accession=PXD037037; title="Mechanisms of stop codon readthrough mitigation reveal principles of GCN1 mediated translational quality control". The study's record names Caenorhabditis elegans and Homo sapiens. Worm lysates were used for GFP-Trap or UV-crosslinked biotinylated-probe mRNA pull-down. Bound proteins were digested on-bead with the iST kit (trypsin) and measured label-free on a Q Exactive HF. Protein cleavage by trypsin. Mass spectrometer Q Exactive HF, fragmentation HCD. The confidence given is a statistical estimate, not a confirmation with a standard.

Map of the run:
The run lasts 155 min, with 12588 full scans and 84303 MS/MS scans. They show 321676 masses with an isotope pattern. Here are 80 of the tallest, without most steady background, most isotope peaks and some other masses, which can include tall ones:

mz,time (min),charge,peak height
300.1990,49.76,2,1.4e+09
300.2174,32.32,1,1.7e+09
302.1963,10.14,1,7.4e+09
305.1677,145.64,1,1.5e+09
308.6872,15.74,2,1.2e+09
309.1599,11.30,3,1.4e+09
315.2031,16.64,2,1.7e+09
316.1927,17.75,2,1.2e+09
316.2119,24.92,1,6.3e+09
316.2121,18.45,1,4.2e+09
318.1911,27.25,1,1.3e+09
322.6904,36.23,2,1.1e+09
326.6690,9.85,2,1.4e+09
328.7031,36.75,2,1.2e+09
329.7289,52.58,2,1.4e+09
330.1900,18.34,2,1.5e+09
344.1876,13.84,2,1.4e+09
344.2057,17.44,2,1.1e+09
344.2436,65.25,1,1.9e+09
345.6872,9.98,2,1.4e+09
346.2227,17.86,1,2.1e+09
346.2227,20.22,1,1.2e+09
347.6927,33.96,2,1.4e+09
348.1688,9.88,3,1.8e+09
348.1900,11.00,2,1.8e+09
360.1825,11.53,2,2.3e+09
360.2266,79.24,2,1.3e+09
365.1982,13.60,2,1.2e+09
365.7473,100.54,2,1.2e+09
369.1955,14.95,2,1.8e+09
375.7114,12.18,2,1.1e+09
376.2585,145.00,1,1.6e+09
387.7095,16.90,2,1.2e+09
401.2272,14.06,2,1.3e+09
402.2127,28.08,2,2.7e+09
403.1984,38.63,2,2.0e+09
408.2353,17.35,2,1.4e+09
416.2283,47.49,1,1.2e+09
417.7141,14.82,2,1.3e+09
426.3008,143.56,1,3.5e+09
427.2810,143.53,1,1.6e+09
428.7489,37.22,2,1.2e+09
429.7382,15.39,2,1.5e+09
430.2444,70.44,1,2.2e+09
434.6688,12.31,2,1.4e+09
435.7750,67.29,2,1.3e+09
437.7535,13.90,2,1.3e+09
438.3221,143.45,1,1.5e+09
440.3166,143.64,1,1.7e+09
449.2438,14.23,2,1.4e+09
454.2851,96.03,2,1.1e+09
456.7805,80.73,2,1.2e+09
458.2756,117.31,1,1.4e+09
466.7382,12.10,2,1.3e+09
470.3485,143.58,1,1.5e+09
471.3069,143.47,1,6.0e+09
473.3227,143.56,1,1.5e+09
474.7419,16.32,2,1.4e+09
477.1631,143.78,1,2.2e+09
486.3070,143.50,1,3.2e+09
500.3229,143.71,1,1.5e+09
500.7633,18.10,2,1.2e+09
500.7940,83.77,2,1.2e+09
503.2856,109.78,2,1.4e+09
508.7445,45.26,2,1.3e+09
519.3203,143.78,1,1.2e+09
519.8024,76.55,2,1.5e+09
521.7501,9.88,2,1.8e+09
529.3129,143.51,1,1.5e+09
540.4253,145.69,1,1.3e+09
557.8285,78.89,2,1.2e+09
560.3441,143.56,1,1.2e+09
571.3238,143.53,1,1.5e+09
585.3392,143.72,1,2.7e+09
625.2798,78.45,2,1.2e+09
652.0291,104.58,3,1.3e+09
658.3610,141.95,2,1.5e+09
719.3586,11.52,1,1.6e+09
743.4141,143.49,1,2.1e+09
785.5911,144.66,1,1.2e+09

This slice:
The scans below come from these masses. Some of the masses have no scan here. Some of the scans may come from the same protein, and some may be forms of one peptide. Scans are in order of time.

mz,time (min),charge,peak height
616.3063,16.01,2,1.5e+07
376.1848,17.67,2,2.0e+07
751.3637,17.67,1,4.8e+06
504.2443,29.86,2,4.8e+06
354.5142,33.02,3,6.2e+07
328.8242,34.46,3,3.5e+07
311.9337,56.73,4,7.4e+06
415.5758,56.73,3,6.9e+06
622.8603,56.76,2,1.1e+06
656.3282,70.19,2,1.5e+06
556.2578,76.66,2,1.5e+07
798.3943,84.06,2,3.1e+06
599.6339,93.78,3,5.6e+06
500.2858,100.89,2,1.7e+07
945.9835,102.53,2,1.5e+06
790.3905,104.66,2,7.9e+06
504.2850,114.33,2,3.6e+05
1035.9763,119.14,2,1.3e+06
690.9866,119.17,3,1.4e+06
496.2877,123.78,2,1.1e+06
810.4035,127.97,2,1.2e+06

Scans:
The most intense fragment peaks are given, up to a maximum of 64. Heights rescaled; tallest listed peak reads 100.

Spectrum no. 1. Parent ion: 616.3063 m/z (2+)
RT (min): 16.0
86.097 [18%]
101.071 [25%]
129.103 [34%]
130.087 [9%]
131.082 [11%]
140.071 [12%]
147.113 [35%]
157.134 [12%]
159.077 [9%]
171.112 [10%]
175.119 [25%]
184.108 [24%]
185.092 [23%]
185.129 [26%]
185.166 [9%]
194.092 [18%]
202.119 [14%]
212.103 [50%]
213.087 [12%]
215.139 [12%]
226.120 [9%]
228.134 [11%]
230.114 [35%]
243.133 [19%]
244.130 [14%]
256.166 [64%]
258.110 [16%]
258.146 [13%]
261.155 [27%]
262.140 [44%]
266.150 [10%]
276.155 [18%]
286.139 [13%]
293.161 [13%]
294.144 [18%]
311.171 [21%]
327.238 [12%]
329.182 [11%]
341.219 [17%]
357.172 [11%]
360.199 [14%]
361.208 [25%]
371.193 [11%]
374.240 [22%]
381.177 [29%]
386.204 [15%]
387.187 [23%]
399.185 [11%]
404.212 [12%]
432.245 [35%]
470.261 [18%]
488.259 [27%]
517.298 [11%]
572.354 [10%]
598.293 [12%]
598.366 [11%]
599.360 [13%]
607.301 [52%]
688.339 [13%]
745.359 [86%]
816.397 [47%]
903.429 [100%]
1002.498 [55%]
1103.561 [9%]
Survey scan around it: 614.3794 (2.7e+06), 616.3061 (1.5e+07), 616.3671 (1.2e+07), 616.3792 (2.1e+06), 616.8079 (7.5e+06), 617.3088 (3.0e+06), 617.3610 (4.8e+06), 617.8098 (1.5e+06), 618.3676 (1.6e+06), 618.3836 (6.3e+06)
Candidates: {"QTVSAGAEQGQR": "almost certain, 99%"}
Annotated peaks:
86.097 [18%] n/a
101.071 [25%] a1
129.103 [34%] n/a
130.087 [9%] n/a
131.082 [11%] internal SA-CO
140.071 [12%] n/a
147.113 [35%] n/a
157.134 [12%] n/a
159.077 [9%] internal SA
171.112 [10%] n/a
175.119 [25%] y1
184.108 [24%] n/a
185.092 [23%] n/a
185.129 [26%] n/a
185.166 [9%] n/a
194.092 [18%] n/a
202.119 [14%] a2
212.103 [50%] b2-H2O
213.087 [12%] b2-NH3
215.139 [12%] n/a
226.120 [9%] n/a
228.134 [11%] n/a
230.114 [35%] b2
243.133 [19%] n/a
244.130 [14%] n/a
256.166 [64%] n/a
258.110 [16%] internal EQ
258.146 [13%] internal VSA
261.155 [27%] n/a
262.140 [44%] n/a
266.150 [10%] n/a
276.155 [18%] n/a
286.139 [13%] n/a
293.161 [13%] n/a
294.144 [18%] n/a
311.171 [21%] b3-H2O
327.238 [12%] n/a
329.182 [11%] b3
341.219 [17%] n/a
357.172 [11%] n/a
360.199 [14%] y3
361.208 [25%] n/a
371.193 [11%] n/a
374.240 [22%] n/a
381.177 [29%] n/a
386.204 [15%] n/a
387.187 [23%] n/a
399.185 [11%] b4-NH3
404.212 [12%] n/a
432.245 [35%] n/a
470.261 [18%] n/a
488.259 [27%] y4
517.298 [11%] n/a
572.354 [10%] n/a
598.293 [12%] n/a
598.366 [11%] n/a
599.360 [13%] n/a
607.301 [52%] prec-H2O^2+
688.339 [13%] y6
745.359 [86%] y7
816.397 [47%] y8
903.429 [100%] y9
1002.498 [55%] y10
1103.561 [9%] n/a

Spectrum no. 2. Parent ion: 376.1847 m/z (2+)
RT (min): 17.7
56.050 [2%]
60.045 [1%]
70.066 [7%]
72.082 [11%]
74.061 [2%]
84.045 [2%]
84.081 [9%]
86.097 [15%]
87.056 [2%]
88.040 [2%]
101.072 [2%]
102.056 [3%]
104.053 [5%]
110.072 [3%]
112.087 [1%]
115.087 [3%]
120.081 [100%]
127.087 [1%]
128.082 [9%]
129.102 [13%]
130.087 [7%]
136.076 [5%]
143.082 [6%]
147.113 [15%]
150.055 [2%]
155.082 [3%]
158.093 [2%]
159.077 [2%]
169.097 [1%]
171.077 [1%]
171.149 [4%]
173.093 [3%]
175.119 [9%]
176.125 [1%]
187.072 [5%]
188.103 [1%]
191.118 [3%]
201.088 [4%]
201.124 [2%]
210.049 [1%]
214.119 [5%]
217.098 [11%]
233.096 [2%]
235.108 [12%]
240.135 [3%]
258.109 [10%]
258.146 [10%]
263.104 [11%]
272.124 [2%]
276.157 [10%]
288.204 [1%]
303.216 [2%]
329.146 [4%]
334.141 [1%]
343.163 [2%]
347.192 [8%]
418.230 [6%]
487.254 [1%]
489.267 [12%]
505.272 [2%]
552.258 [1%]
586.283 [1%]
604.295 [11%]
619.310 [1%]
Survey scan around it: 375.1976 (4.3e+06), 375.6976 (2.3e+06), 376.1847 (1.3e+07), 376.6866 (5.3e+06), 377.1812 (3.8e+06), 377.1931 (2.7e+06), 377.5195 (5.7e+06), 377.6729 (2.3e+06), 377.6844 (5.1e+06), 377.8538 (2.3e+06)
Candidates: {"FDAAAEK": "almost certain, 99%"}
Annotated peaks:
56.050 [2%] n/a
60.045 [1%] n/a
70.066 [7%] n/a
72.082 [11%] n/a
74.061 [2%] n/a
84.045 [2%] immonium E-H2O
84.081 [9%] immonium K-NH3
86.097 [15%] n/a
87.056 [2%] n/a
88.040 [2%] immonium D
101.072 [2%] n/a
102.056 [3%] immonium E
104.053 [5%] n/a
110.072 [3%] n/a
112.087 [1%] n/a
115.087 [3%] internal AA-CO
120.081 [100%] immonium F
127.087 [1%] n/a
128.082 [9%] n/a
129.102 [13%] y1-H2O
130.087 [7%] y1-NH3
136.076 [5%] n/a
143.082 [6%] internal AA
147.113 [15%] y1
150.055 [2%] n/a
155.082 [3%] n/a
158.093 [2%] n/a
159.077 [2%] internal DA-CO
169.097 [1%] n/a
171.077 [1%] n/a
171.149 [4%] n/a
173.093 [3%] internal AE-CO
175.119 [9%] n/a
176.125 [1%] n/a
187.072 [5%] internal DA
188.103 [1%] n/a
191.118 [3%] n/a
201.088 [4%] internal AE
201.124 [2%] n/a
210.049 [1%] n/a
214.119 [5%] internal AAA
217.098 [11%] n/a
233.096 [2%] n/a
235.108 [12%] a2
240.135 [3%] n/a
258.109 [10%] internal DAA
258.146 [10%] y2-H2O
263.104 [11%] b2
272.124 [2%] internal AAE
276.157 [10%] y2
288.204 [1%] n/a
303.216 [2%] n/a
329.146 [4%] internal DAAA
334.141 [1%] b3
343.163 [2%] internal AAAE
347.192 [8%] y3
418.230 [6%] y4
487.254 [1%] n/a
489.267 [12%] y5
505.272 [2%] n/a
552.258 [1%] n/a
586.283 [1%] y6-H2O
604.295 [11%] y6
619.310 [1%] n/a

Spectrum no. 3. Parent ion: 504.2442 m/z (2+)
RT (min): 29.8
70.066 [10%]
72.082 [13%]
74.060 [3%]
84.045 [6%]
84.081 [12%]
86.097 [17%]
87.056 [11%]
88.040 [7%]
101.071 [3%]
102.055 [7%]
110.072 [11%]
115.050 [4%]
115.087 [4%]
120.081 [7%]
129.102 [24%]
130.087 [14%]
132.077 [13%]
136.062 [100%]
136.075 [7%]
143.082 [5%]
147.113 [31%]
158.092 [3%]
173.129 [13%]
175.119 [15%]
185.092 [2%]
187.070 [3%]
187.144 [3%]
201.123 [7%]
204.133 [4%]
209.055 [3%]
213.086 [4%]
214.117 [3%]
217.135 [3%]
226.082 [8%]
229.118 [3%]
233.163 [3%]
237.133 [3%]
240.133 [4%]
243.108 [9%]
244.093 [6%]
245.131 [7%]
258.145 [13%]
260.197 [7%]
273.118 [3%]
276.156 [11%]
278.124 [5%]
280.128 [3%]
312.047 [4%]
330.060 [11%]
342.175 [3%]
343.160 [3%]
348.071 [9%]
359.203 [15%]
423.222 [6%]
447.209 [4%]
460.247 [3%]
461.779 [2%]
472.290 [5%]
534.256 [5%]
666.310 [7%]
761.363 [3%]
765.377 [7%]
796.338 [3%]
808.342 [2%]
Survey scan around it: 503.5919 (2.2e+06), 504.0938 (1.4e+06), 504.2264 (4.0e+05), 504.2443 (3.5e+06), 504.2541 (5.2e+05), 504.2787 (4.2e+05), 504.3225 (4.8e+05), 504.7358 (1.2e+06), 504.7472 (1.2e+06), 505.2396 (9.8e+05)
Candidates: {"NQVNEFEK": "almost certain, 99%"}
Annotated peaks:
70.066 [10%] n/a
72.082 [13%] immonium V
74.060 [3%] n/a
84.045 [6%] immonium E-H2O
84.081 [12%] immonium K-NH3
86.097 [17%] n/a
87.056 [11%] a1
88.040 [7%] n/a
101.071 [3%] immonium Q
102.055 [7%] immonium E
110.072 [11%] n/a
115.050 [4%] n/a
115.087 [4%] n/a
120.081 [7%] immonium F
129.102 [24%] y1-H2O
130.087 [14%] y1-NH3
132.077 [13%] n/a
136.062 [100%] n/a
136.075 [7%] n/a
143.082 [5%] n/a
147.113 [31%] y1
158.092 [3%] n/a
173.129 [13%] n/a
175.119 [15%] n/a
185.092 [2%] n/a
187.070 [3%] n/a
187.144 [3%] n/a
201.123 [7%] n/a
204.133 [4%] n/a
209.055 [3%] n/a
213.086 [4%] n/a
214.117 [3%] n/a
217.135 [3%] n/a
226.082 [8%] b2-NH3
229.118 [3%] n/a
233.163 [3%] n/a
237.133 [3%] n/a
240.133 [4%] n/a
243.108 [9%] b2
244.093 [6%] n/a
245.131 [7%] n/a
258.145 [13%] y2-H2O
260.197 [7%] n/a
273.118 [3%] n/a
276.156 [11%] y2
278.124 [5%] n/a
280.128 [3%] n/a
312.047 [4%] n/a
330.060 [11%] n/a
342.175 [3%] b3
343.160 [3%] internal VNE
348.071 [9%] n/a
359.203 [15%] n/a
423.222 [6%] y3
447.209 [4%] n/a
460.247 [3%] n/a
461.779 [2%] n/a
472.290 [5%] n/a
534.256 [5%] y4-H2O
666.310 [7%] y5
761.363 [3%] n/a
765.377 [7%] y6
796.338 [3%] n/a
808.342 [2%] n/a

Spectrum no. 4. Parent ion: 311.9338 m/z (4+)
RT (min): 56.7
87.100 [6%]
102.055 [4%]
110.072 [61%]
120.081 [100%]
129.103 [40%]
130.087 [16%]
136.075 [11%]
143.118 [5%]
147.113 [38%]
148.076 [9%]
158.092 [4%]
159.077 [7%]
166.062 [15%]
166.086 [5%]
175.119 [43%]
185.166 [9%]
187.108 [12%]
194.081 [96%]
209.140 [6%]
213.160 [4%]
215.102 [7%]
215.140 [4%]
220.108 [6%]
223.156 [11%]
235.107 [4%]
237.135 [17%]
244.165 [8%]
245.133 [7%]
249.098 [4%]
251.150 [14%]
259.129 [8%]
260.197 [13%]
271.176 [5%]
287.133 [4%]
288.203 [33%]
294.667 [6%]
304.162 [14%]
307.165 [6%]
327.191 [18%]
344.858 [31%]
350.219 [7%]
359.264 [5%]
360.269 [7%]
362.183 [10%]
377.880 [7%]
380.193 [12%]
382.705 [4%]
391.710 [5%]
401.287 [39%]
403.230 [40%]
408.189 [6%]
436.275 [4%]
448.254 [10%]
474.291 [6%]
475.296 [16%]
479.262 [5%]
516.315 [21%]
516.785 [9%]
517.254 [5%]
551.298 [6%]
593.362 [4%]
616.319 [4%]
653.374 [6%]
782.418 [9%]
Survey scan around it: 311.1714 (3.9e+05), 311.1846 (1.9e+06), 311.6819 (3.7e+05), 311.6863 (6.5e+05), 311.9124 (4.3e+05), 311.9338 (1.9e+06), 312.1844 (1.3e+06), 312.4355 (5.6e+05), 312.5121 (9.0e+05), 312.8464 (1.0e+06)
Candidates: {"IVHLEHIVER": "almost certain, 99%"}
Annotated peaks:
87.100 [6%] n/a
102.055 [4%] immonium E
110.072 [61%] immonium H
120.081 [100%] n/a
129.103 [40%] n/a
130.087 [16%] n/a
136.075 [11%] n/a
143.118 [5%] n/a
147.113 [38%] n/a
148.076 [9%] n/a
158.092 [4%] y1-NH3
159.077 [7%] n/a
166.062 [15%] n/a
166.086 [5%] n/a
175.119 [43%] y1
185.166 [9%] a2
187.108 [12%] n/a
194.081 [96%] n/a
209.140 [6%] n/a
213.160 [4%] b2
215.102 [7%] n/a
215.140 [4%] n/a
220.108 [6%] n/a
223.156 [11%] n/a
235.107 [4%] n/a
237.135 [17%] n/a
244.165 [8%] n/a
245.133 [7%] n/a
249.098 [4%] n/a
251.150 [14%] n/a
259.129 [8%] n/a
260.197 [13%] n/a
271.176 [5%] n/a
287.133 [4%] y2-NH3
288.203 [33%] n/a
294.667 [6%] n/a
304.162 [14%] y2
307.165 [6%] n/a
327.191 [18%] y5^2+
344.858 [31%] y8^3+
350.219 [7%] b3
359.264 [5%] n/a
360.269 [7%] n/a
362.183 [10%] internal HLE-H2O
377.880 [7%] y9^3+
380.193 [12%] internal HLE
382.705 [4%] y6-H2O^2+
391.710 [5%] y6^2+
401.287 [39%] n/a
403.230 [40%] y3
408.189 [6%] n/a
436.275 [4%] n/a
448.254 [10%] y7^2+
474.291 [6%] n/a
475.296 [16%] n/a
479.262 [5%] internal VHLE
516.315 [21%] y4
516.785 [9%] y8^2+
517.254 [5%] internal HLEH
551.298 [6%] n/a
593.362 [4%] n/a
616.319 [4%] n/a
653.374 [6%] y5
782.418 [9%] y6

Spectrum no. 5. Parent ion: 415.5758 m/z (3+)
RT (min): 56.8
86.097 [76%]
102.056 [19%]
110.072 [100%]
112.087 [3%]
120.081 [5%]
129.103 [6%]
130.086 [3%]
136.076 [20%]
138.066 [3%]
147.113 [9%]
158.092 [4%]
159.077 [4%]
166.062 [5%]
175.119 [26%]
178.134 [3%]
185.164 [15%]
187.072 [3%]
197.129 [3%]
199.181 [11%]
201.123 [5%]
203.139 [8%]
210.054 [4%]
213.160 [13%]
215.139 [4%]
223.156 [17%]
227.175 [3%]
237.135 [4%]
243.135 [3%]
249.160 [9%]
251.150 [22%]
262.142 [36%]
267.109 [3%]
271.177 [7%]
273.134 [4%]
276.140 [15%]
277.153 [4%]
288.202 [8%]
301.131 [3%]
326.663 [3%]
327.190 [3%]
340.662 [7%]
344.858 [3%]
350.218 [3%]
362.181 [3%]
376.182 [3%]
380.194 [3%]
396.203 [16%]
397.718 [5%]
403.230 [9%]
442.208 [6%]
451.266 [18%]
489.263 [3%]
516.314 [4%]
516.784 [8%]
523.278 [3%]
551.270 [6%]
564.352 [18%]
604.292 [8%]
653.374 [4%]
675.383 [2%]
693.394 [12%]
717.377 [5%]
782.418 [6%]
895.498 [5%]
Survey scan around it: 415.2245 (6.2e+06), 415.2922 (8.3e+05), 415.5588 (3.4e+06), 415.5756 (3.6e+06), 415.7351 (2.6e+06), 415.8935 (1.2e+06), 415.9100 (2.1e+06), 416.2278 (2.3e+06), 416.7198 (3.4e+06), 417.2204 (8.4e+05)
Same neutral mass as scan 4, in a different charge state and at about the same time. Recurring here: scan 4's y1, y3, y4, y5, y5^2+, y6, y8^2+ and y8^3+.
Candidates: {"IVHLEHIVER": "almost certain, 99%"}
Annotated peaks:
86.097 [76%] immonium L/I
102.056 [19%] immonium E
110.072 [100%] immonium H
112.087 [3%] immonium R-NH3
120.081 [5%] n/a
129.103 [6%] n/a
130.086 [3%] n/a
136.076 [20%] n/a
138.066 [3%] n/a
147.113 [9%] n/a
158.092 [4%] y1-NH3
159.077 [4%] n/a
166.062 [5%] n/a
175.119 [26%] y1
178.134 [3%] n/a
185.164 [15%] a2
187.072 [3%] n/a
197.129 [3%] n/a
199.181 [11%] n/a
201.123 [5%] n/a
203.139 [8%] n/a
210.054 [4%] n/a
213.160 [13%] b2
215.139 [4%] internal LE-CO
223.156 [17%] n/a
227.175 [3%] n/a
237.135 [4%] internal VH
243.135 [3%] internal LE
249.160 [9%] n/a
251.150 [22%] n/a
262.142 [36%] n/a
267.109 [3%] internal EH
271.177 [7%] n/a
273.134 [4%] n/a
276.140 [15%] n/a
277.153 [4%] n/a
288.202 [8%] n/a
301.131 [3%] n/a
326.663 [3%] n/a
327.190 [3%] y5^2+
340.662 [7%] n/a
344.858 [3%] y8^3+
350.218 [3%] b3
362.181 [3%] internal HLE-H2O
376.182 [3%] n/a
380.194 [3%] internal HLE
396.203 [16%] n/a
397.718 [5%] n/a
403.230 [9%] y3
442.208 [6%] n/a
451.266 [18%] n/a
489.263 [3%] n/a
516.314 [4%] y4
516.784 [8%] y8^2+
523.278 [3%] n/a
551.270 [6%] n/a
564.352 [18%] n/a
604.292 [8%] n/a
653.374 [4%] y5
675.383 [2%] n/a
693.394 [12%] n/a
717.377 [5%] n/a
782.418 [6%] y6
895.498 [5%] y7
Probably mixed in: HLYHELYLR, charge 3, m/z 415.22; its peaks: 251.150 is b2; 288.202 is y2; 451.266 is y3; 551.270 is b4; 564.352 is y4; 693.394 is y5

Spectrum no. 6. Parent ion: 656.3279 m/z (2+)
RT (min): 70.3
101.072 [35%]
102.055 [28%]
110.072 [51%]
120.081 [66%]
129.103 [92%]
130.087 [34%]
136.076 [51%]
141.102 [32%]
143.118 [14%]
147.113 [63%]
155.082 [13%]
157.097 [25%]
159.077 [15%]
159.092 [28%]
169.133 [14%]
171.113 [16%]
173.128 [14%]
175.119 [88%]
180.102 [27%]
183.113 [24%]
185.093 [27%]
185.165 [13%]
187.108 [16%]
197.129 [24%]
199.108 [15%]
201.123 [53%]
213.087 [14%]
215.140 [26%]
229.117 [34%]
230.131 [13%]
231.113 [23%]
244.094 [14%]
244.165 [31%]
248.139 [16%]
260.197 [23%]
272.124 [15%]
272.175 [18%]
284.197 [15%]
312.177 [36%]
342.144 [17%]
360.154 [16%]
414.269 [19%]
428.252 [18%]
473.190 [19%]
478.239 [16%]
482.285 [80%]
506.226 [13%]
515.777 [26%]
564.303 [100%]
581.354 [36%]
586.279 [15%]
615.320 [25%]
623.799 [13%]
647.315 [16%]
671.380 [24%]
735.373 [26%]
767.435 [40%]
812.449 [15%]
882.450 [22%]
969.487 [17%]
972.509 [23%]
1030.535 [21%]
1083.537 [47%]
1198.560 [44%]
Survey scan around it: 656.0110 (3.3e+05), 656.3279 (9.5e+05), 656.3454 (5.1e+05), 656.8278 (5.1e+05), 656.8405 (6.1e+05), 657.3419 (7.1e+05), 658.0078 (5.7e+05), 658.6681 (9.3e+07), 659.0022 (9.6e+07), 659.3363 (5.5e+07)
Candidates: {"IDGGSDWVGIHR": "almost certain, 99%"}
Annotated peaks:
101.072 [35%] n/a
102.055 [28%] n/a
110.072 [51%] immonium H
120.081 [66%] n/a
129.103 [92%] n/a
130.087 [34%] n/a
136.076 [51%] n/a
141.102 [32%] n/a
143.118 [14%] n/a
147.113 [63%] n/a
155.082 [13%] n/a
157.097 [25%] n/a
159.077 [15%] n/a
159.092 [28%] immonium W
169.133 [14%] n/a
171.113 [16%] n/a
173.128 [14%] n/a
175.119 [88%] y1
180.102 [27%] n/a
183.113 [24%] n/a
185.093 [27%] n/a
185.165 [13%] n/a
187.108 [16%] n/a
197.129 [24%] n/a
199.108 [15%] n/a
201.123 [53%] a2
213.087 [14%] n/a
215.140 [26%] n/a
229.117 [34%] b2
230.131 [13%] n/a
231.113 [23%] n/a
244.094 [14%] n/a
244.165 [31%] n/a
248.139 [16%] n/a
260.197 [23%] n/a
272.124 [15%] n/a
272.175 [18%] n/a
284.197 [15%] n/a
312.177 [36%] y2
342.144 [17%] n/a
360.154 [16%] n/a
414.269 [19%] n/a
428.252 [18%] n/a
473.190 [19%] n/a
478.239 [16%] n/a
482.285 [80%] y4
506.226 [13%] n/a
515.777 [26%] n/a
564.303 [100%] n/a
581.354 [36%] y5
586.279 [15%] n/a
615.320 [25%] n/a
623.799 [13%] n/a
647.315 [16%] prec-H2O^2+
671.380 [24%] n/a
735.373 [26%] n/a
767.435 [40%] y6
812.449 [15%] n/a
882.450 [22%] y7
969.487 [17%] y8
972.509 [23%] n/a
1030.535 [21%] n/a
1083.537 [47%] y10
1198.560 [44%] y11

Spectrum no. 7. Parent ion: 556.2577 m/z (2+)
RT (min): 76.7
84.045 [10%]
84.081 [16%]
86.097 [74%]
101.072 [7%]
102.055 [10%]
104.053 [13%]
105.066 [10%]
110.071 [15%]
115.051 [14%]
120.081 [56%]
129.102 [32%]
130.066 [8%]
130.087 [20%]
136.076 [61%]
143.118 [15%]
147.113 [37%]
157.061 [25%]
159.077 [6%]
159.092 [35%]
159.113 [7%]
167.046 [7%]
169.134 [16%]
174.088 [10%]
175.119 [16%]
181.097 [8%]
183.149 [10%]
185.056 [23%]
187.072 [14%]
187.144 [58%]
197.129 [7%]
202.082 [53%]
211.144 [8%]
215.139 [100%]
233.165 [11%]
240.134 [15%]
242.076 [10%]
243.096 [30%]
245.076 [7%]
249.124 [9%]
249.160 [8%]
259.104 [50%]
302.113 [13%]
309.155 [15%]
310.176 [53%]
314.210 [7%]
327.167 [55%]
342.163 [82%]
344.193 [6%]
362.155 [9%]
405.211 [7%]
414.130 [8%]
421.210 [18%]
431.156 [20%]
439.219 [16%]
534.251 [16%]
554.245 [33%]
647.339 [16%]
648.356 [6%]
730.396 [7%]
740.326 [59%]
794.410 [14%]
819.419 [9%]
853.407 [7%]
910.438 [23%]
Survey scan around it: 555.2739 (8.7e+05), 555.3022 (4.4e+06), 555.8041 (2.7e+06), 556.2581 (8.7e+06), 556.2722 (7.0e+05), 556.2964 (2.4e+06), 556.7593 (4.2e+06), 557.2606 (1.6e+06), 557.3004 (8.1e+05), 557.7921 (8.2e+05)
Candidates: {"SNGLWDEYK": "almost certain, 99%"}
Annotated peaks:
84.045 [10%] immonium E-H2O
84.081 [16%] immonium K-NH3
86.097 [74%] immonium L/I
101.072 [7%] n/a
102.055 [10%] immonium E
104.053 [13%] n/a
105.066 [10%] n/a
110.071 [15%] n/a
115.051 [14%] n/a
120.081 [56%] n/a
129.102 [32%] y1-H2O
130.066 [8%] n/a
130.087 [20%] y1-NH3
136.076 [61%] immonium Y
143.118 [15%] n/a
147.113 [37%] y1
157.061 [25%] n/a
159.077 [6%] n/a
159.092 [35%] immonium W
159.113 [7%] n/a
167.046 [7%] n/a
169.134 [16%] n/a
174.088 [10%] a2
175.119 [16%] n/a
181.097 [8%] n/a
183.149 [10%] n/a
185.056 [23%] b2-NH3
187.072 [14%] n/a
187.144 [58%] n/a
197.129 [7%] n/a
202.082 [53%] b2
211.144 [8%] n/a
215.139 [100%] n/a
233.165 [11%] n/a
240.134 [15%] n/a
242.076 [10%] b3-NH3
243.096 [30%] n/a
245.076 [7%] internal DE
249.124 [9%] n/a
249.160 [8%] n/a
259.104 [50%] b3
302.113 [13%] internal WD
309.155 [15%] n/a
310.176 [53%] y2
314.210 [7%] n/a
327.167 [55%] n/a
342.163 [82%] n/a
344.193 [6%] n/a
362.155 [9%] y5-NH3^2+
405.211 [7%] n/a
414.130 [8%] n/a
421.210 [18%] y3-H2O
431.156 [20%] internal WDE
439.219 [16%] y3
534.251 [16%] n/a
554.245 [33%] y4
647.339 [16%] n/a
648.356 [6%] n/a
730.396 [7%] n/a
740.326 [59%] y5
794.410 [14%] n/a
819.419 [9%] n/a
853.407 [7%] y6
910.438 [23%] y7

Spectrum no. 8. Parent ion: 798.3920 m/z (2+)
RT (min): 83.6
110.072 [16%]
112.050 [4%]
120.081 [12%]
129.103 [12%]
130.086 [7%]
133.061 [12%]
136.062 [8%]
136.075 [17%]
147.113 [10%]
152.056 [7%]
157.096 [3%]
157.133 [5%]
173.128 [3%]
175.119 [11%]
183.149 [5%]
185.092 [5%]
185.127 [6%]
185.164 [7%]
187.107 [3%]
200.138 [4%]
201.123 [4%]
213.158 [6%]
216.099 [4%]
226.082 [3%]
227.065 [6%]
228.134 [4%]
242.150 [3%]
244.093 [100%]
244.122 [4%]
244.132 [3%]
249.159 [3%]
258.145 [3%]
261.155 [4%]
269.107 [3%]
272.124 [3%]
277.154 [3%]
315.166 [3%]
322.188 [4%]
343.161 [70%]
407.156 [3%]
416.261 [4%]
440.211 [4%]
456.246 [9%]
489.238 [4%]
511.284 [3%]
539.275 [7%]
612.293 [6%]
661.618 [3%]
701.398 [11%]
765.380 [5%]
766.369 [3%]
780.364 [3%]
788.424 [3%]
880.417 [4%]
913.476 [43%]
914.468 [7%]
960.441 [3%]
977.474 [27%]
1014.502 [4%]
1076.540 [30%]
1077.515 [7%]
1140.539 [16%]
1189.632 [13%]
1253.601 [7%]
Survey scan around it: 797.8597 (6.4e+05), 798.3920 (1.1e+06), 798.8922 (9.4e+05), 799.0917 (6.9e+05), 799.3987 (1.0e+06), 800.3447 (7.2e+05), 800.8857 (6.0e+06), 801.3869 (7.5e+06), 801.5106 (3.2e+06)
Candidates: {"DQVIYPDTTIQM(ox)R": "almost certain, 99%"}
Annotated peaks:
110.072 [16%] n/a
112.050 [4%] n/a
120.081 [12%] n/a
129.103 [12%] n/a
130.086 [7%] n/a
133.061 [12%] n/a
136.062 [8%] n/a
136.075 [17%] immonium Y
147.113 [10%] n/a
152.056 [7%] n/a
157.096 [3%] n/a
157.133 [5%] n/a
173.128 [3%] n/a
175.119 [11%] y1
183.149 [5%] n/a
185.092 [5%] n/a
185.127 [6%] n/a
185.164 [7%] internal VI-CO
187.107 [3%] n/a
200.138 [4%] internal QV-CO
201.123 [4%] n/a
213.158 [6%] internal VI
216.099 [4%] a2
226.082 [3%] b2-H2O
227.065 [6%] b2-NH3
228.134 [4%] internal QV
242.150 [3%] internal IQ
244.093 [100%] b2
244.122 [4%] n/a
244.132 [3%] n/a
249.159 [3%] internal IY-CO
258.145 [3%] n/a
261.155 [4%] n/a
269.107 [3%] n/a
272.124 [3%] n/a
277.154 [3%] internal IY
315.166 [3%] a3
322.188 [4%] n/a
343.161 [70%] b3
407.156 [3%] n/a
416.261 [4%] n/a
440.211 [4%] n/a
456.246 [9%] b4
489.238 [4%] y8^2+
511.284 [3%] n/a
539.275 [7%] n/a
612.293 [6%] n/a
661.618 [3%] n/a
701.398 [11%] y6-CH4SO
765.380 [5%] n/a
766.369 [3%] n/a
780.364 [3%] n/a
788.424 [3%] n/a
880.417 [4%] y7
913.476 [43%] y8-CH4SO
914.468 [7%] n/a
960.441 [3%] y8-NH3
977.474 [27%] y8
1014.502 [4%] n/a
1076.540 [30%] y9-CH4SO
1077.515 [7%] n/a
1140.539 [16%] y9
1189.632 [13%] n/a
1253.601 [7%] n/a

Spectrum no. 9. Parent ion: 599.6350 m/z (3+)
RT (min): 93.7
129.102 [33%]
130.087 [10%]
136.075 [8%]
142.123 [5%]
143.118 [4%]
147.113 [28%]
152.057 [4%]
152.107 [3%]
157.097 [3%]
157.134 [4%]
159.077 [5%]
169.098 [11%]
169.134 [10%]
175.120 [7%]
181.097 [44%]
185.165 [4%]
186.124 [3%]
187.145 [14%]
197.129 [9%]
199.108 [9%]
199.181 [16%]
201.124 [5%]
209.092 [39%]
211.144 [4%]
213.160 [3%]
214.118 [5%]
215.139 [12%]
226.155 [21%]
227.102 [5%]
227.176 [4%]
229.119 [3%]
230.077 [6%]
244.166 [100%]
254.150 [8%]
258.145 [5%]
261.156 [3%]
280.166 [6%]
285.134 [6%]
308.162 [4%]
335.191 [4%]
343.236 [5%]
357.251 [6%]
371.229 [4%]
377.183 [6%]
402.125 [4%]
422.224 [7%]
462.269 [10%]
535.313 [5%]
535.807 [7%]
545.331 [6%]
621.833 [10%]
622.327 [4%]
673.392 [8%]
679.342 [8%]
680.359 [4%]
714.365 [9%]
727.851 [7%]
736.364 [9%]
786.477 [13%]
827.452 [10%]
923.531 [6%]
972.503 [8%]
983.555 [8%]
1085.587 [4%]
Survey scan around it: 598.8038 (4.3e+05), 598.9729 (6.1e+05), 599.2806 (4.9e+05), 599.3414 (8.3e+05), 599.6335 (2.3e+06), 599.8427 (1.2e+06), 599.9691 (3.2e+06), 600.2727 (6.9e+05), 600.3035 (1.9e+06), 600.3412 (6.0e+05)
Candidates: {"EPVNDGDFHLQSTLPK": "almost certain, 99%"}
Annotated peaks:
129.102 [33%] y1-H2O
130.087 [10%] y1-NH3
136.075 [8%] n/a
142.123 [5%] n/a
143.118 [4%] n/a
147.113 [28%] y1
152.057 [4%] n/a
152.107 [3%] n/a
157.097 [3%] n/a
157.134 [4%] n/a
159.077 [5%] n/a
169.098 [11%] n/a
169.134 [10%] internal PV-CO
175.120 [7%] n/a
181.097 [44%] n/a
185.165 [4%] n/a
186.124 [3%] internal VN-CO
187.145 [14%] internal TL-CO
197.129 [9%] internal PV
199.108 [9%] a2
199.181 [16%] n/a
201.124 [5%] n/a
209.092 [39%] b2-H2O
211.144 [4%] internal LP
213.160 [3%] n/a
214.118 [5%] internal VN
215.139 [12%] internal TL
226.155 [21%] y2-H2O
227.102 [5%] b2
227.176 [4%] n/a
229.119 [3%] n/a
230.077 [6%] internal ND
244.166 [100%] y2
254.150 [8%] n/a
258.145 [5%] n/a
261.156 [3%] n/a
280.166 [6%] n/a
285.134 [6%] internal FH
308.162 [4%] b3-H2O
335.191 [4%] n/a
343.236 [5%] n/a
357.251 [6%] y3
371.229 [4%] n/a
377.183 [6%] n/a
402.125 [4%] internal NDGD
422.224 [7%] n/a
462.269 [10%] y8^2+
535.313 [5%] n/a
535.807 [7%] y9^2+
545.331 [6%] y5
621.833 [10%] y11^2+
622.327 [4%] n/a
673.392 [8%] y6
679.342 [8%] y12^2+
680.359 [4%] n/a
714.365 [9%] n/a
727.851 [7%] y13-NH3^2+
736.364 [9%] y13^2+
786.477 [13%] y7
827.452 [10%] n/a
923.531 [6%] y8
972.503 [8%] n/a
983.555 [8%] n/a
1085.587 [4%] n/a

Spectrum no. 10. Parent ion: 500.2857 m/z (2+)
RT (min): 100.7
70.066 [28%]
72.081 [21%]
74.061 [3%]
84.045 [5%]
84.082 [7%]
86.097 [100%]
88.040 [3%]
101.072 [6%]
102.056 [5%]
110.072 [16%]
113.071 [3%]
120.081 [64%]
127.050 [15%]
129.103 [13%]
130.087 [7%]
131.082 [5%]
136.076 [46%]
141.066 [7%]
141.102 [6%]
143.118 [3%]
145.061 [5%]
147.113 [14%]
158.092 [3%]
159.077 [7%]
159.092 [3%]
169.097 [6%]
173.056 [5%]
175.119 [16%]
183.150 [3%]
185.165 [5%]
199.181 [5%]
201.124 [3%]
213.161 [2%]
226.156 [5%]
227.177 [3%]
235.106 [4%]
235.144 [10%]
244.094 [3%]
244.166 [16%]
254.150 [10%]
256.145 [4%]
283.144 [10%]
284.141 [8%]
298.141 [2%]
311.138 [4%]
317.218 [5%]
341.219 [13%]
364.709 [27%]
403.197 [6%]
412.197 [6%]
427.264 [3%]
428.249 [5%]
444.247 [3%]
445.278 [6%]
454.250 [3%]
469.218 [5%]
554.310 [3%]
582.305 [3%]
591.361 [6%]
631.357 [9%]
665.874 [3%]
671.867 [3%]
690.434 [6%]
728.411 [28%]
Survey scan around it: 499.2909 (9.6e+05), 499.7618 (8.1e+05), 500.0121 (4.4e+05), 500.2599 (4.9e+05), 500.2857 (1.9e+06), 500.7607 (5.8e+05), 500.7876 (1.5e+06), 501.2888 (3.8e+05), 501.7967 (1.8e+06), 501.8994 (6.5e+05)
Candidates: {"GTLPWQGLK": "almost certain, 99%"}
Annotated peaks:
70.066 [28%] immonium P
72.081 [21%] n/a
74.061 [3%] immonium T
84.045 [5%] immonium Q-NH3
84.082 [7%] immonium K-NH3
86.097 [100%] immonium L/I
88.040 [3%] n/a
101.072 [6%] immonium Q
102.056 [5%] n/a
110.072 [16%] n/a
113.071 [3%] n/a
120.081 [64%] n/a
127.050 [15%] n/a
129.103 [13%] y1-H2O
130.087 [7%] y1-NH3
131.082 [5%] a2
136.076 [46%] n/a
141.066 [7%] b2-H2O
141.102 [6%] n/a
143.118 [3%] n/a
145.061 [5%] n/a
147.113 [14%] y1
158.092 [3%] n/a
159.077 [7%] b2
159.092 [3%] immonium W
169.097 [6%] n/a
173.056 [5%] n/a
175.119 [16%] n/a
183.150 [3%] n/a
185.165 [5%] n/a
199.181 [5%] n/a
201.124 [3%] n/a
213.161 [2%] n/a
226.156 [5%] n/a
227.177 [3%] n/a
235.106 [4%] n/a
235.144 [10%] n/a
244.094 [3%] n/a
244.166 [16%] a3
254.150 [10%] b3-H2O
256.145 [4%] internal PW-CO
283.144 [10%] n/a
284.141 [8%] internal PW
298.141 [2%] n/a
311.138 [4%] n/a
317.218 [5%] y3
341.219 [13%] n/a
364.709 [27%] y6^2+
403.197 [6%] n/a
412.197 [6%] internal PWQ
427.264 [3%] y4-H2O
428.249 [5%] y4-NH3
444.247 [3%] n/a
445.278 [6%] y4
454.250 [3%] n/a
469.218 [5%] internal PWQG
554.310 [3%] n/a
582.305 [3%] internal PWQGL
591.361 [6%] n/a
631.357 [9%] y5
665.874 [3%] n/a
671.867 [3%] n/a
690.434 [6%] n/a
728.411 [28%] y6

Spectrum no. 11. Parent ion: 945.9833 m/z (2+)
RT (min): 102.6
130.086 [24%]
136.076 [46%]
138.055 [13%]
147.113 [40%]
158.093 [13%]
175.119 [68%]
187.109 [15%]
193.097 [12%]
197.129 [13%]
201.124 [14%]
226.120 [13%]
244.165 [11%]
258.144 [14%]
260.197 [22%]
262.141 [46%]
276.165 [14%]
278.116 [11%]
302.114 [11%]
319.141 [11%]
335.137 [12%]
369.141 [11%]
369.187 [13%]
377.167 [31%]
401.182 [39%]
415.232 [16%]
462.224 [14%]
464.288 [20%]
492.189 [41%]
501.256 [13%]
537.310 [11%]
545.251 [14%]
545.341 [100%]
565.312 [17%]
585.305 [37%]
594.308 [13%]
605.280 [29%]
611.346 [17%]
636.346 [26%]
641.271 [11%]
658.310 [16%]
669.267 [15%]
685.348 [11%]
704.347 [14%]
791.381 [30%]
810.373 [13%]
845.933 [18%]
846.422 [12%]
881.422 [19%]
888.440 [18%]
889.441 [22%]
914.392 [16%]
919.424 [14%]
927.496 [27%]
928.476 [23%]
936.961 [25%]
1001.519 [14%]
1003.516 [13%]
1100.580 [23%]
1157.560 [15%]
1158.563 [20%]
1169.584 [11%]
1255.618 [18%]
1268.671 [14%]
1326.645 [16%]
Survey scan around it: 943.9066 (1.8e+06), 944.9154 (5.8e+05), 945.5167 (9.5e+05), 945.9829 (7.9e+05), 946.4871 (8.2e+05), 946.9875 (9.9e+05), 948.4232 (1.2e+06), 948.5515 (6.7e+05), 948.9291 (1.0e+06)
Candidates: {"LSGLGHAHDLVSVIDDDK": "almost certain, 99%"}
Annotated peaks:
130.086 [24%] y1-NH3
136.076 [46%] n/a
138.055 [13%] n/a
147.113 [40%] y1
158.093 [13%] n/a
175.119 [68%] n/a
187.109 [15%] internal VS
193.097 [12%] n/a
197.129 [13%] n/a
201.124 [14%] b2
226.120 [13%] n/a
244.165 [11%] n/a
258.144 [14%] b3
260.197 [22%] n/a
262.141 [46%] y2
276.165 [14%] n/a
278.116 [11%] n/a
302.114 [11%] n/a
319.141 [11%] n/a
335.137 [12%] n/a
369.141 [11%] n/a
369.187 [13%] n/a
377.167 [31%] y3
401.182 [39%] n/a
415.232 [16%] n/a
462.224 [14%] n/a
464.288 [20%] n/a
492.189 [41%] y4
501.256 [13%] b10^2+
537.310 [11%] n/a
545.251 [14%] n/a
545.341 [100%] n/a
565.312 [17%] b6
585.305 [37%] b12-H2O^2+
594.308 [13%] b12^2+
605.280 [29%] y5
611.346 [17%] n/a
636.346 [26%] b7
641.271 [11%] n/a
658.310 [16%] n/a
669.267 [15%] n/a
685.348 [11%] n/a
704.347 [14%] y6
791.381 [30%] y7
810.373 [13%] n/a
845.933 [18%] y16^2+
846.422 [12%] n/a
881.422 [19%] n/a
888.440 [18%] b9
889.441 [22%] y17^2+
914.392 [16%] n/a
919.424 [14%] n/a
927.496 [27%] n/a
928.476 [23%] n/a
936.961 [25%] prec-H2O^2+
1001.519 [14%] b10
1003.516 [13%] y9
1100.580 [23%] b11
1157.560 [15%] n/a
1158.563 [20%] n/a
1169.584 [11%] n/a
1255.618 [18%] y11
1268.671 [14%] b13-H2O
1326.645 [16%] y12

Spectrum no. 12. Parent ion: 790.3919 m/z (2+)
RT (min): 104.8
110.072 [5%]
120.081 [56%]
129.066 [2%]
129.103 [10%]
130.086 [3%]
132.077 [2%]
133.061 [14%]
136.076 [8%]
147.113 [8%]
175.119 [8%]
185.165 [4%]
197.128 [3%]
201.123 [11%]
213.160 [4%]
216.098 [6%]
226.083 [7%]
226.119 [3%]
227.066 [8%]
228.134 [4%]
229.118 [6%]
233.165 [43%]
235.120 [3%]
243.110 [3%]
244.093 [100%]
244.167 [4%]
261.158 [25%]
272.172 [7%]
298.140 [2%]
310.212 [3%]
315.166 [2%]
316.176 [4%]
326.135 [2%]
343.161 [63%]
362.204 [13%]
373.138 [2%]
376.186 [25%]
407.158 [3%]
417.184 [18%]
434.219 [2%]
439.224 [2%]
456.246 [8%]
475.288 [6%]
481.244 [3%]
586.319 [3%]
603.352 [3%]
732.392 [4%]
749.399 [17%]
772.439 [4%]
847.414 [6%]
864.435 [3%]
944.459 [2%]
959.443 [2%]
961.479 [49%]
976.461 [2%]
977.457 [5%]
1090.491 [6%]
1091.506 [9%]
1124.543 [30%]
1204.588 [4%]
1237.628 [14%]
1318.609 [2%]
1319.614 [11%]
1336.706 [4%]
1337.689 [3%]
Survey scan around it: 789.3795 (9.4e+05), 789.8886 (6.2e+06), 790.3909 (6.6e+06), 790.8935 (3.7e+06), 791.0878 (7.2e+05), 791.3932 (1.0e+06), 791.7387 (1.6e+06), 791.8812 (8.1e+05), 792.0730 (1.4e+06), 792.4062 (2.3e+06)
Compared with scan 8, this peptide measures about 16.00 Da lighter. The peaks in common include that scan's b2, b3, b4 and y1. Shifted by that mass, divided by the ion's charge: that scan's y8 to 961.479, y8^2+ to 481.244, y9 to 1124.543.
Candidates: {"DQVIYPDTTIQMR": "almost certain, 99%"}
Annotated peaks:
110.072 [5%] n/a
120.081 [56%] n/a
129.066 [2%] n/a
129.103 [10%] n/a
130.086 [3%] n/a
132.077 [2%] n/a
133.061 [14%] n/a
136.076 [8%] immonium Y
147.113 [8%] n/a
175.119 [8%] y1
185.165 [4%] internal VI-CO
197.128 [3%] n/a
201.123 [11%] n/a
213.160 [4%] internal VI
216.098 [6%] a2
226.083 [7%] b2-H2O
226.119 [3%] n/a
227.066 [8%] b2-NH3
228.134 [4%] internal QV
229.118 [6%] n/a
233.165 [43%] n/a
235.120 [3%] n/a
243.110 [3%] n/a
244.093 [100%] b2
244.167 [4%] n/a
261.158 [25%] n/a
272.172 [7%] n/a
298.140 [2%] n/a
310.212 [3%] n/a
315.166 [2%] a3
316.176 [4%] n/a
326.135 [2%] b3-NH3
343.161 [63%] b3
362.204 [13%] n/a
373.138 [2%] n/a
376.186 [25%] n/a
407.158 [3%] n/a
417.184 [18%] n/a
434.219 [2%] y3
439.224 [2%] b4-NH3
456.246 [8%] b4
475.288 [6%] n/a
481.244 [3%] y8^2+
586.319 [3%] n/a
603.352 [3%] n/a
732.392 [4%] n/a
749.399 [17%] y6
772.439 [4%] n/a
847.414 [6%] n/a
864.435 [3%] n/a
944.459 [2%] y8-NH3
959.443 [2%] n/a
961.479 [49%] y8
976.461 [2%] n/a
977.457 [5%] n/a
1090.491 [6%] n/a
1091.506 [9%] n/a
1124.543 [30%] y9
1204.588 [4%] n/a
1237.628 [14%] y10
1318.609 [2%] n/a
1319.614 [11%] n/a
1336.706 [4%] y11
1337.689 [3%] n/a
Probably mixed in: FLDLNEDEQLTNK, charge 2, m/z 789.89; its peaks: 147.113 is y1; 261.158 is b2; 362.204 is y3; 376.186 is b3; 475.288 is y4; 603.352 is y5; 732.392 is y6; 847.414 is y7; 976.461 is y8; 1318.609 is y11

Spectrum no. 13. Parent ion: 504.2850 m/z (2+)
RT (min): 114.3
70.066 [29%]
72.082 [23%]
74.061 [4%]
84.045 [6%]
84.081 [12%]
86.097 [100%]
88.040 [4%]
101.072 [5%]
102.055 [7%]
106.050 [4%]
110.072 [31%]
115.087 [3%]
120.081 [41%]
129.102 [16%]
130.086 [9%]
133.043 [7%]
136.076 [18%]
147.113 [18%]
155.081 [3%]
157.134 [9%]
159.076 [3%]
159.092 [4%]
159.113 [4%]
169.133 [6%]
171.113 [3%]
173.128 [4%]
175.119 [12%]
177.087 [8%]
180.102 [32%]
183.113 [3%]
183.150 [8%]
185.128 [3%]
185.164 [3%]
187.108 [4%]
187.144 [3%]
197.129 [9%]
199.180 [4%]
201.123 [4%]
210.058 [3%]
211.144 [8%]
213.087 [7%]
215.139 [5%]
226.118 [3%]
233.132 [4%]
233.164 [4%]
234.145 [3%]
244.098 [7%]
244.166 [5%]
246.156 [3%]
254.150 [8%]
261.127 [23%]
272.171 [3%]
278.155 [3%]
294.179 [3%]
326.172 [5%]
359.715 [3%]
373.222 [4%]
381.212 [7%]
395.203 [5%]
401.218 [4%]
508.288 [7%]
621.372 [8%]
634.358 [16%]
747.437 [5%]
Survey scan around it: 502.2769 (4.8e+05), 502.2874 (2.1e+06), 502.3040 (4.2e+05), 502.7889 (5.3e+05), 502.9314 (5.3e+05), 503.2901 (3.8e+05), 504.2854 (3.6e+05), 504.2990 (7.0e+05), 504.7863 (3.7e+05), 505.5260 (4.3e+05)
Candidates: {"IM(ox)IPGVFSK": "almost certain, 99%"}
Annotated peaks:
70.066 [29%] immonium P
72.082 [23%] immonium V
74.061 [4%] n/a
84.045 [6%] n/a
84.081 [12%] immonium K-NH3
86.097 [100%] immonium L/I
88.040 [4%] n/a
101.072 [5%] n/a
102.055 [7%] n/a
106.050 [4%] n/a
110.072 [31%] n/a
115.087 [3%] n/a
120.081 [41%] immonium F
129.102 [16%] y1-H2O
130.086 [9%] y1-NH3
133.043 [7%] n/a
136.076 [18%] n/a
147.113 [18%] y1
155.081 [3%] internal PG
157.134 [9%] n/a
159.076 [3%] n/a
159.092 [4%] n/a
159.113 [4%] n/a
169.133 [6%] n/a
171.113 [3%] n/a
173.128 [4%] n/a
175.119 [12%] n/a
177.087 [8%] n/a
180.102 [32%] n/a
183.113 [3%] n/a
183.150 [8%] internal IP-CO
185.128 [3%] n/a
185.164 [3%] n/a
187.108 [4%] n/a
187.144 [3%] n/a
197.129 [9%] b2-CH4SO
199.180 [4%] n/a
201.123 [4%] n/a
210.058 [3%] n/a
211.144 [8%] internal IP
213.087 [7%] n/a
215.139 [5%] n/a
226.118 [3%] n/a
233.132 [4%] a2
233.164 [4%] n/a
234.145 [3%] y2
244.098 [7%] n/a
244.166 [5%] n/a
246.156 [3%] n/a
254.150 [8%] internal PGV
261.127 [23%] b2
272.171 [3%] n/a
278.155 [3%] n/a
294.179 [3%] n/a
326.172 [5%] n/a
359.715 [3%] n/a
373.222 [4%] n/a
381.212 [7%] y3
395.203 [5%] n/a
401.218 [4%] internal PGVF
508.288 [7%] n/a
621.372 [8%] n/a
634.358 [16%] y6
747.437 [5%] y7

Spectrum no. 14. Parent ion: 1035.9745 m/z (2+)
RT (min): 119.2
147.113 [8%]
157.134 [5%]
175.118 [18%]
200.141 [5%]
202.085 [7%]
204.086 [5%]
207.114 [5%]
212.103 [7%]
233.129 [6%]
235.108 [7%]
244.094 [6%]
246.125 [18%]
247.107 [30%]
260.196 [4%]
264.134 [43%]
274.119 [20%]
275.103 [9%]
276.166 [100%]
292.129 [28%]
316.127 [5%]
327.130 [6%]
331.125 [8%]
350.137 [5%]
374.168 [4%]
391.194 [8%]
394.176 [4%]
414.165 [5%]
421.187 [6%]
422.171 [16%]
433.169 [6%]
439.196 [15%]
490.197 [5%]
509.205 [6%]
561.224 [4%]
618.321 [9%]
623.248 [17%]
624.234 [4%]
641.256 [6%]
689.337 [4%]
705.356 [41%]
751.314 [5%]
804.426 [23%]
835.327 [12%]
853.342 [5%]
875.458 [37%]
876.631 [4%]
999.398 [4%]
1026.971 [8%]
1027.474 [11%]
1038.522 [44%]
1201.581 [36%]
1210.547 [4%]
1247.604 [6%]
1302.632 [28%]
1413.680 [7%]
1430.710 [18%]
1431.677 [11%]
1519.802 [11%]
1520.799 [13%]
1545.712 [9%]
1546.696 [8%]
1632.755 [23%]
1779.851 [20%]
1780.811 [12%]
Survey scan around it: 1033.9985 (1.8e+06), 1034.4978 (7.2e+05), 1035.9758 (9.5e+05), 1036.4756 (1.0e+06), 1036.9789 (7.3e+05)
Candidates: {"QYFSDQTYYAVSNLDTR": "almost certain, 99%"}
Annotated peaks:
147.113 [8%] n/a
157.134 [5%] n/a
175.118 [18%] y1
200.141 [5%] n/a
202.085 [7%] n/a
204.086 [5%] n/a
207.114 [5%] internal FS-CO
212.103 [7%] n/a
233.129 [6%] n/a
235.108 [7%] internal FS
244.094 [6%] internal DQ
246.125 [18%] n/a
247.107 [30%] n/a
260.196 [4%] n/a
264.134 [43%] a2
274.119 [20%] b2-H2O
275.103 [9%] b2-NH3
276.166 [100%] y2
292.129 [28%] b2
316.127 [5%] n/a
327.130 [6%] n/a
331.125 [8%] internal SDQ
350.137 [5%] internal FSD
374.168 [4%] y3-NH3
391.194 [8%] y3
394.176 [4%] n/a
414.165 [5%] n/a
421.187 [6%] b3-H2O
422.171 [16%] b3-NH3
433.169 [6%] n/a
439.196 [15%] b3
490.197 [5%] n/a
509.205 [6%] b4-NH3
561.224 [4%] n/a
618.321 [9%] y5
623.248 [17%] b5-H2O
624.234 [4%] b5-NH3
641.256 [6%] b5
689.337 [4%] n/a
705.356 [41%] y6
751.314 [5%] b6-H2O
804.426 [23%] y7
835.327 [12%] n/a
853.342 [5%] b7-NH3
875.458 [37%] y8
876.631 [4%] n/a
999.398 [4%] n/a
1026.971 [8%] prec-H2O^2+
1027.474 [11%] prec-NH3^2+
1038.522 [44%] y9
1201.581 [36%] y10
1210.547 [4%] n/a
1247.604 [6%] n/a
1302.632 [28%] y11
1413.680 [7%] y12-NH3
1430.710 [18%] y12
1431.677 [11%] n/a
1519.802 [11%] n/a
1520.799 [13%] n/a
1545.712 [9%] y13
1546.696 [8%] n/a
1632.755 [23%] y14
1779.851 [20%] y15
1780.811 [12%] n/a

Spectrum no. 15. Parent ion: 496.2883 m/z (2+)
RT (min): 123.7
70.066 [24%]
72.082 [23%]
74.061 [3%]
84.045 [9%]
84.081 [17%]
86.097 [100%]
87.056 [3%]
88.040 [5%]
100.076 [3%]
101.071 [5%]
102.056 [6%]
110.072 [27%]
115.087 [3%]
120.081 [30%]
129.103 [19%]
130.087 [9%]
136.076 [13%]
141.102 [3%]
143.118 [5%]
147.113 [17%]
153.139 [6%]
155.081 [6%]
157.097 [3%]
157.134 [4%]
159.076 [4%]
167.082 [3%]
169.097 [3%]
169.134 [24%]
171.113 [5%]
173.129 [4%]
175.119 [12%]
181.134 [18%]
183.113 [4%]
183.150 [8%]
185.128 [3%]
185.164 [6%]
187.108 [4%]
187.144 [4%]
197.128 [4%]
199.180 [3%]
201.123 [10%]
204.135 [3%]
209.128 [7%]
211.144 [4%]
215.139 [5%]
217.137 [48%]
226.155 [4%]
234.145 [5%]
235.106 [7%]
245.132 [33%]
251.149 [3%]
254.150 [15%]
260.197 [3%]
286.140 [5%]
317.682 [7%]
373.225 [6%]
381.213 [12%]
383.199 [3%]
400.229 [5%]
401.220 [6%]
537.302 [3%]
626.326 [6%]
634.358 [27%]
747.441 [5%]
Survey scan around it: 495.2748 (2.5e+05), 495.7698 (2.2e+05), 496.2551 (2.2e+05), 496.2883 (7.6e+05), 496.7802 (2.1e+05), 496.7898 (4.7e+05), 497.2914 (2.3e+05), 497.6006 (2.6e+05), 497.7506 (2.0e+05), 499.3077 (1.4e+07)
Relative to scan 13, the neutral mass is about 15.99 Da lighter. Shared peaks include that scan's y1, y2, y3, y6 and y7. Moved by the same mass: that scan's b2 to 245.132.
Candidates: {"IMIPGVFSK": "almost certain, 99%"}
Annotated peaks:
70.066 [24%] immonium P
72.082 [23%] immonium V
74.061 [3%] n/a
84.045 [9%] n/a
84.081 [17%] immonium K-NH3
86.097 [100%] immonium L/I
87.056 [3%] n/a
88.040 [5%] n/a
100.076 [3%] n/a
101.071 [5%] n/a
102.056 [6%] n/a
110.072 [27%] n/a
115.087 [3%] n/a
120.081 [30%] immonium F
129.103 [19%] y1-H2O
130.087 [9%] y1-NH3
136.076 [13%] n/a
141.102 [3%] n/a
143.118 [5%] n/a
147.113 [17%] y1
153.139 [6%] n/a
155.081 [6%] internal PG
157.097 [3%] internal GV
157.134 [4%] n/a
159.076 [4%] n/a
167.082 [3%] n/a
169.097 [3%] n/a
169.134 [24%] n/a
171.113 [5%] n/a
173.129 [4%] n/a
175.119 [12%] n/a
181.134 [18%] n/a
183.113 [4%] n/a
183.150 [8%] internal IP-CO
185.128 [3%] n/a
185.164 [6%] n/a
187.108 [4%] n/a
187.144 [4%] n/a
197.128 [4%] n/a
199.180 [3%] n/a
201.123 [10%] n/a
204.135 [3%] n/a
209.128 [7%] n/a
211.144 [4%] internal IP
215.139 [5%] n/a
217.137 [48%] a2
226.155 [4%] n/a
234.145 [5%] y2
235.106 [7%] internal FS
245.132 [33%] b2
251.149 [3%] n/a
254.150 [15%] internal PGV
260.197 [3%] n/a
286.140 [5%] n/a
317.682 [7%] y6^2+
373.225 [6%] n/a
381.213 [12%] y3
383.199 [3%] n/a
400.229 [5%] n/a
401.220 [6%] internal PGVF
537.302 [3%] y5
626.326 [6%] n/a
634.358 [27%] y6
747.441 [5%] y7

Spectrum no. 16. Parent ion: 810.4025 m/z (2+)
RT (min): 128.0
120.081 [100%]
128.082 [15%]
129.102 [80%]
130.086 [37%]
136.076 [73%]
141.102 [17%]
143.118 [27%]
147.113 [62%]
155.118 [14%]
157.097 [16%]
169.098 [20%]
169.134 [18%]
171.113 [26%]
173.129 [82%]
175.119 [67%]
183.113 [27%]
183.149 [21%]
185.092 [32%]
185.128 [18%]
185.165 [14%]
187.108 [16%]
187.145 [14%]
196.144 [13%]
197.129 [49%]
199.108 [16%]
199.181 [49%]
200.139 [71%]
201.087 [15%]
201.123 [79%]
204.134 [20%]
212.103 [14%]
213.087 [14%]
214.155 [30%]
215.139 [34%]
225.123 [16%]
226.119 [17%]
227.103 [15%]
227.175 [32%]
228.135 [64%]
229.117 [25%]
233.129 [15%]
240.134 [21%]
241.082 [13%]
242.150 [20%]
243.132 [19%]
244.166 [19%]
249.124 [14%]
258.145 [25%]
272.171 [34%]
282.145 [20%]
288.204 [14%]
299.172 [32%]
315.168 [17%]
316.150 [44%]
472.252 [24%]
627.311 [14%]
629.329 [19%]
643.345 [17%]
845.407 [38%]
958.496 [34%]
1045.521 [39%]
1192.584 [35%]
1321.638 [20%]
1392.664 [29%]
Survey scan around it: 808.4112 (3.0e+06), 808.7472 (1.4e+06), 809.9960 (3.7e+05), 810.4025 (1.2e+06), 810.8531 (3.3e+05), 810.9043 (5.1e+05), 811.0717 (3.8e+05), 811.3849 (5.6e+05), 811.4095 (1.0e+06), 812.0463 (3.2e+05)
Candidates: {"NLAEFSISDEELPR": "almost certain, 99%"}
Annotated peaks:
120.081 [100%] immonium F
128.082 [15%] n/a
129.102 [80%] n/a
130.086 [37%] n/a
136.076 [73%] n/a
141.102 [17%] n/a
143.118 [27%] n/a
147.113 [62%] n/a
155.118 [14%] n/a
157.097 [16%] n/a
169.098 [20%] n/a
169.134 [18%] n/a
171.113 [26%] n/a
173.129 [82%] n/a
175.119 [67%] y1
183.113 [27%] n/a
183.149 [21%] n/a
185.092 [32%] n/a
185.128 [18%] n/a
185.165 [14%] n/a
187.108 [16%] n/a
187.145 [14%] n/a
196.144 [13%] n/a
197.129 [49%] n/a
199.108 [16%] n/a
199.181 [49%] n/a
200.139 [71%] a2
201.087 [15%] n/a
201.123 [79%] n/a
204.134 [20%] n/a
212.103 [14%] n/a
213.087 [14%] n/a
214.155 [30%] n/a
215.139 [34%] n/a
225.123 [16%] n/a
226.119 [17%] n/a
227.103 [15%] n/a
227.175 [32%] n/a
228.135 [64%] b2
229.117 [25%] n/a
233.129 [15%] n/a
240.134 [21%] n/a
241.082 [13%] n/a
242.150 [20%] n/a
243.132 [19%] n/a
244.166 [19%] n/a
249.124 [14%] n/a
258.145 [25%] n/a
272.171 [34%] y2
282.145 [20%] b3-NH3
288.204 [14%] n/a
299.172 [32%] b3
315.168 [17%] n/a
316.150 [44%] internal ISD
472.252 [24%] n/a
627.311 [14%] n/a
629.329 [19%] n/a
643.345 [17%] y5
845.407 [38%] y7
958.496 [34%] y8
1045.521 [39%] y9
1192.584 [35%] y10
1321.638 [20%] y11
1392.664 [29%] y12

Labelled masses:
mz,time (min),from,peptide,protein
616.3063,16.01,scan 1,QTVSAGAEQGQR,pmp-4
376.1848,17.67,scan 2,FDAAAEK,pgl-1
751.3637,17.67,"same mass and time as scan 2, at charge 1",FDAAAEK,pgl-1
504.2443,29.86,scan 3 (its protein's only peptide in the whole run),NQVNEFEK,F10G2.1 (rests on one peptide)
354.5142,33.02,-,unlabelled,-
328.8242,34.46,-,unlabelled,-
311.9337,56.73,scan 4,IVHLEHIVER,pmp-4
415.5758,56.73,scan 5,IVHLEHIVER,pmp-4
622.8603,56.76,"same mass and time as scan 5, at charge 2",IVHLEHIVER,pmp-4
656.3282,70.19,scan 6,IDGGSDWVGIHR,sqv-6
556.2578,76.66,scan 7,SNGLWDEYK,col-101 (or a close relative)
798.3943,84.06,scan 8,DQVIYPDTTIQM(ox)R,pmp-4
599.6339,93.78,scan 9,EPVNDGDFHLQSTLPK,F44E2.4
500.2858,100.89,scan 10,GTLPWQGLK,kin-19 (or a close relative)
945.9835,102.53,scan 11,LSGLGHAHDLVSVIDDDK,pgl-1
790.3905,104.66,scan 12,DQVIYPDTTIQMR,pmp-4
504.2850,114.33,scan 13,IM(ox)IPGVFSK,pmp-4
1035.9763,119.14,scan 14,QYFSDQTYYAVSNLDTR,pmp-4
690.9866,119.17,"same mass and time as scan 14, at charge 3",QYFSDQTYYAVSNLDTR,pmp-4
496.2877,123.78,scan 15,IMIPGVFSK,pmp-4
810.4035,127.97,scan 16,NLAEFSISDEELPR,sqv-6

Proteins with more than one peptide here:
- Scans 1, 4, 5, 8, 12, 13, 14 and 15: 5 peptides of ABC transporter domain-containing protein (pmp-4, O45730). These scans cover residues 83-91, 175-191, 436-447, 549-561 and 576-585 of its 734 residues.
- Scans 2 and 11: 2 peptides of Guanyl-specific ribonuclease pgl-1 (pgl-1, Q9TZQ3). These scans cover residues 92-116 of its 730 residues.
- Scans 6 and 16: 2 peptides of Xylosyltransferase sqv-6 (sqv-6, Q965Q8). These scans cover residues 393-418 of its 806 residues.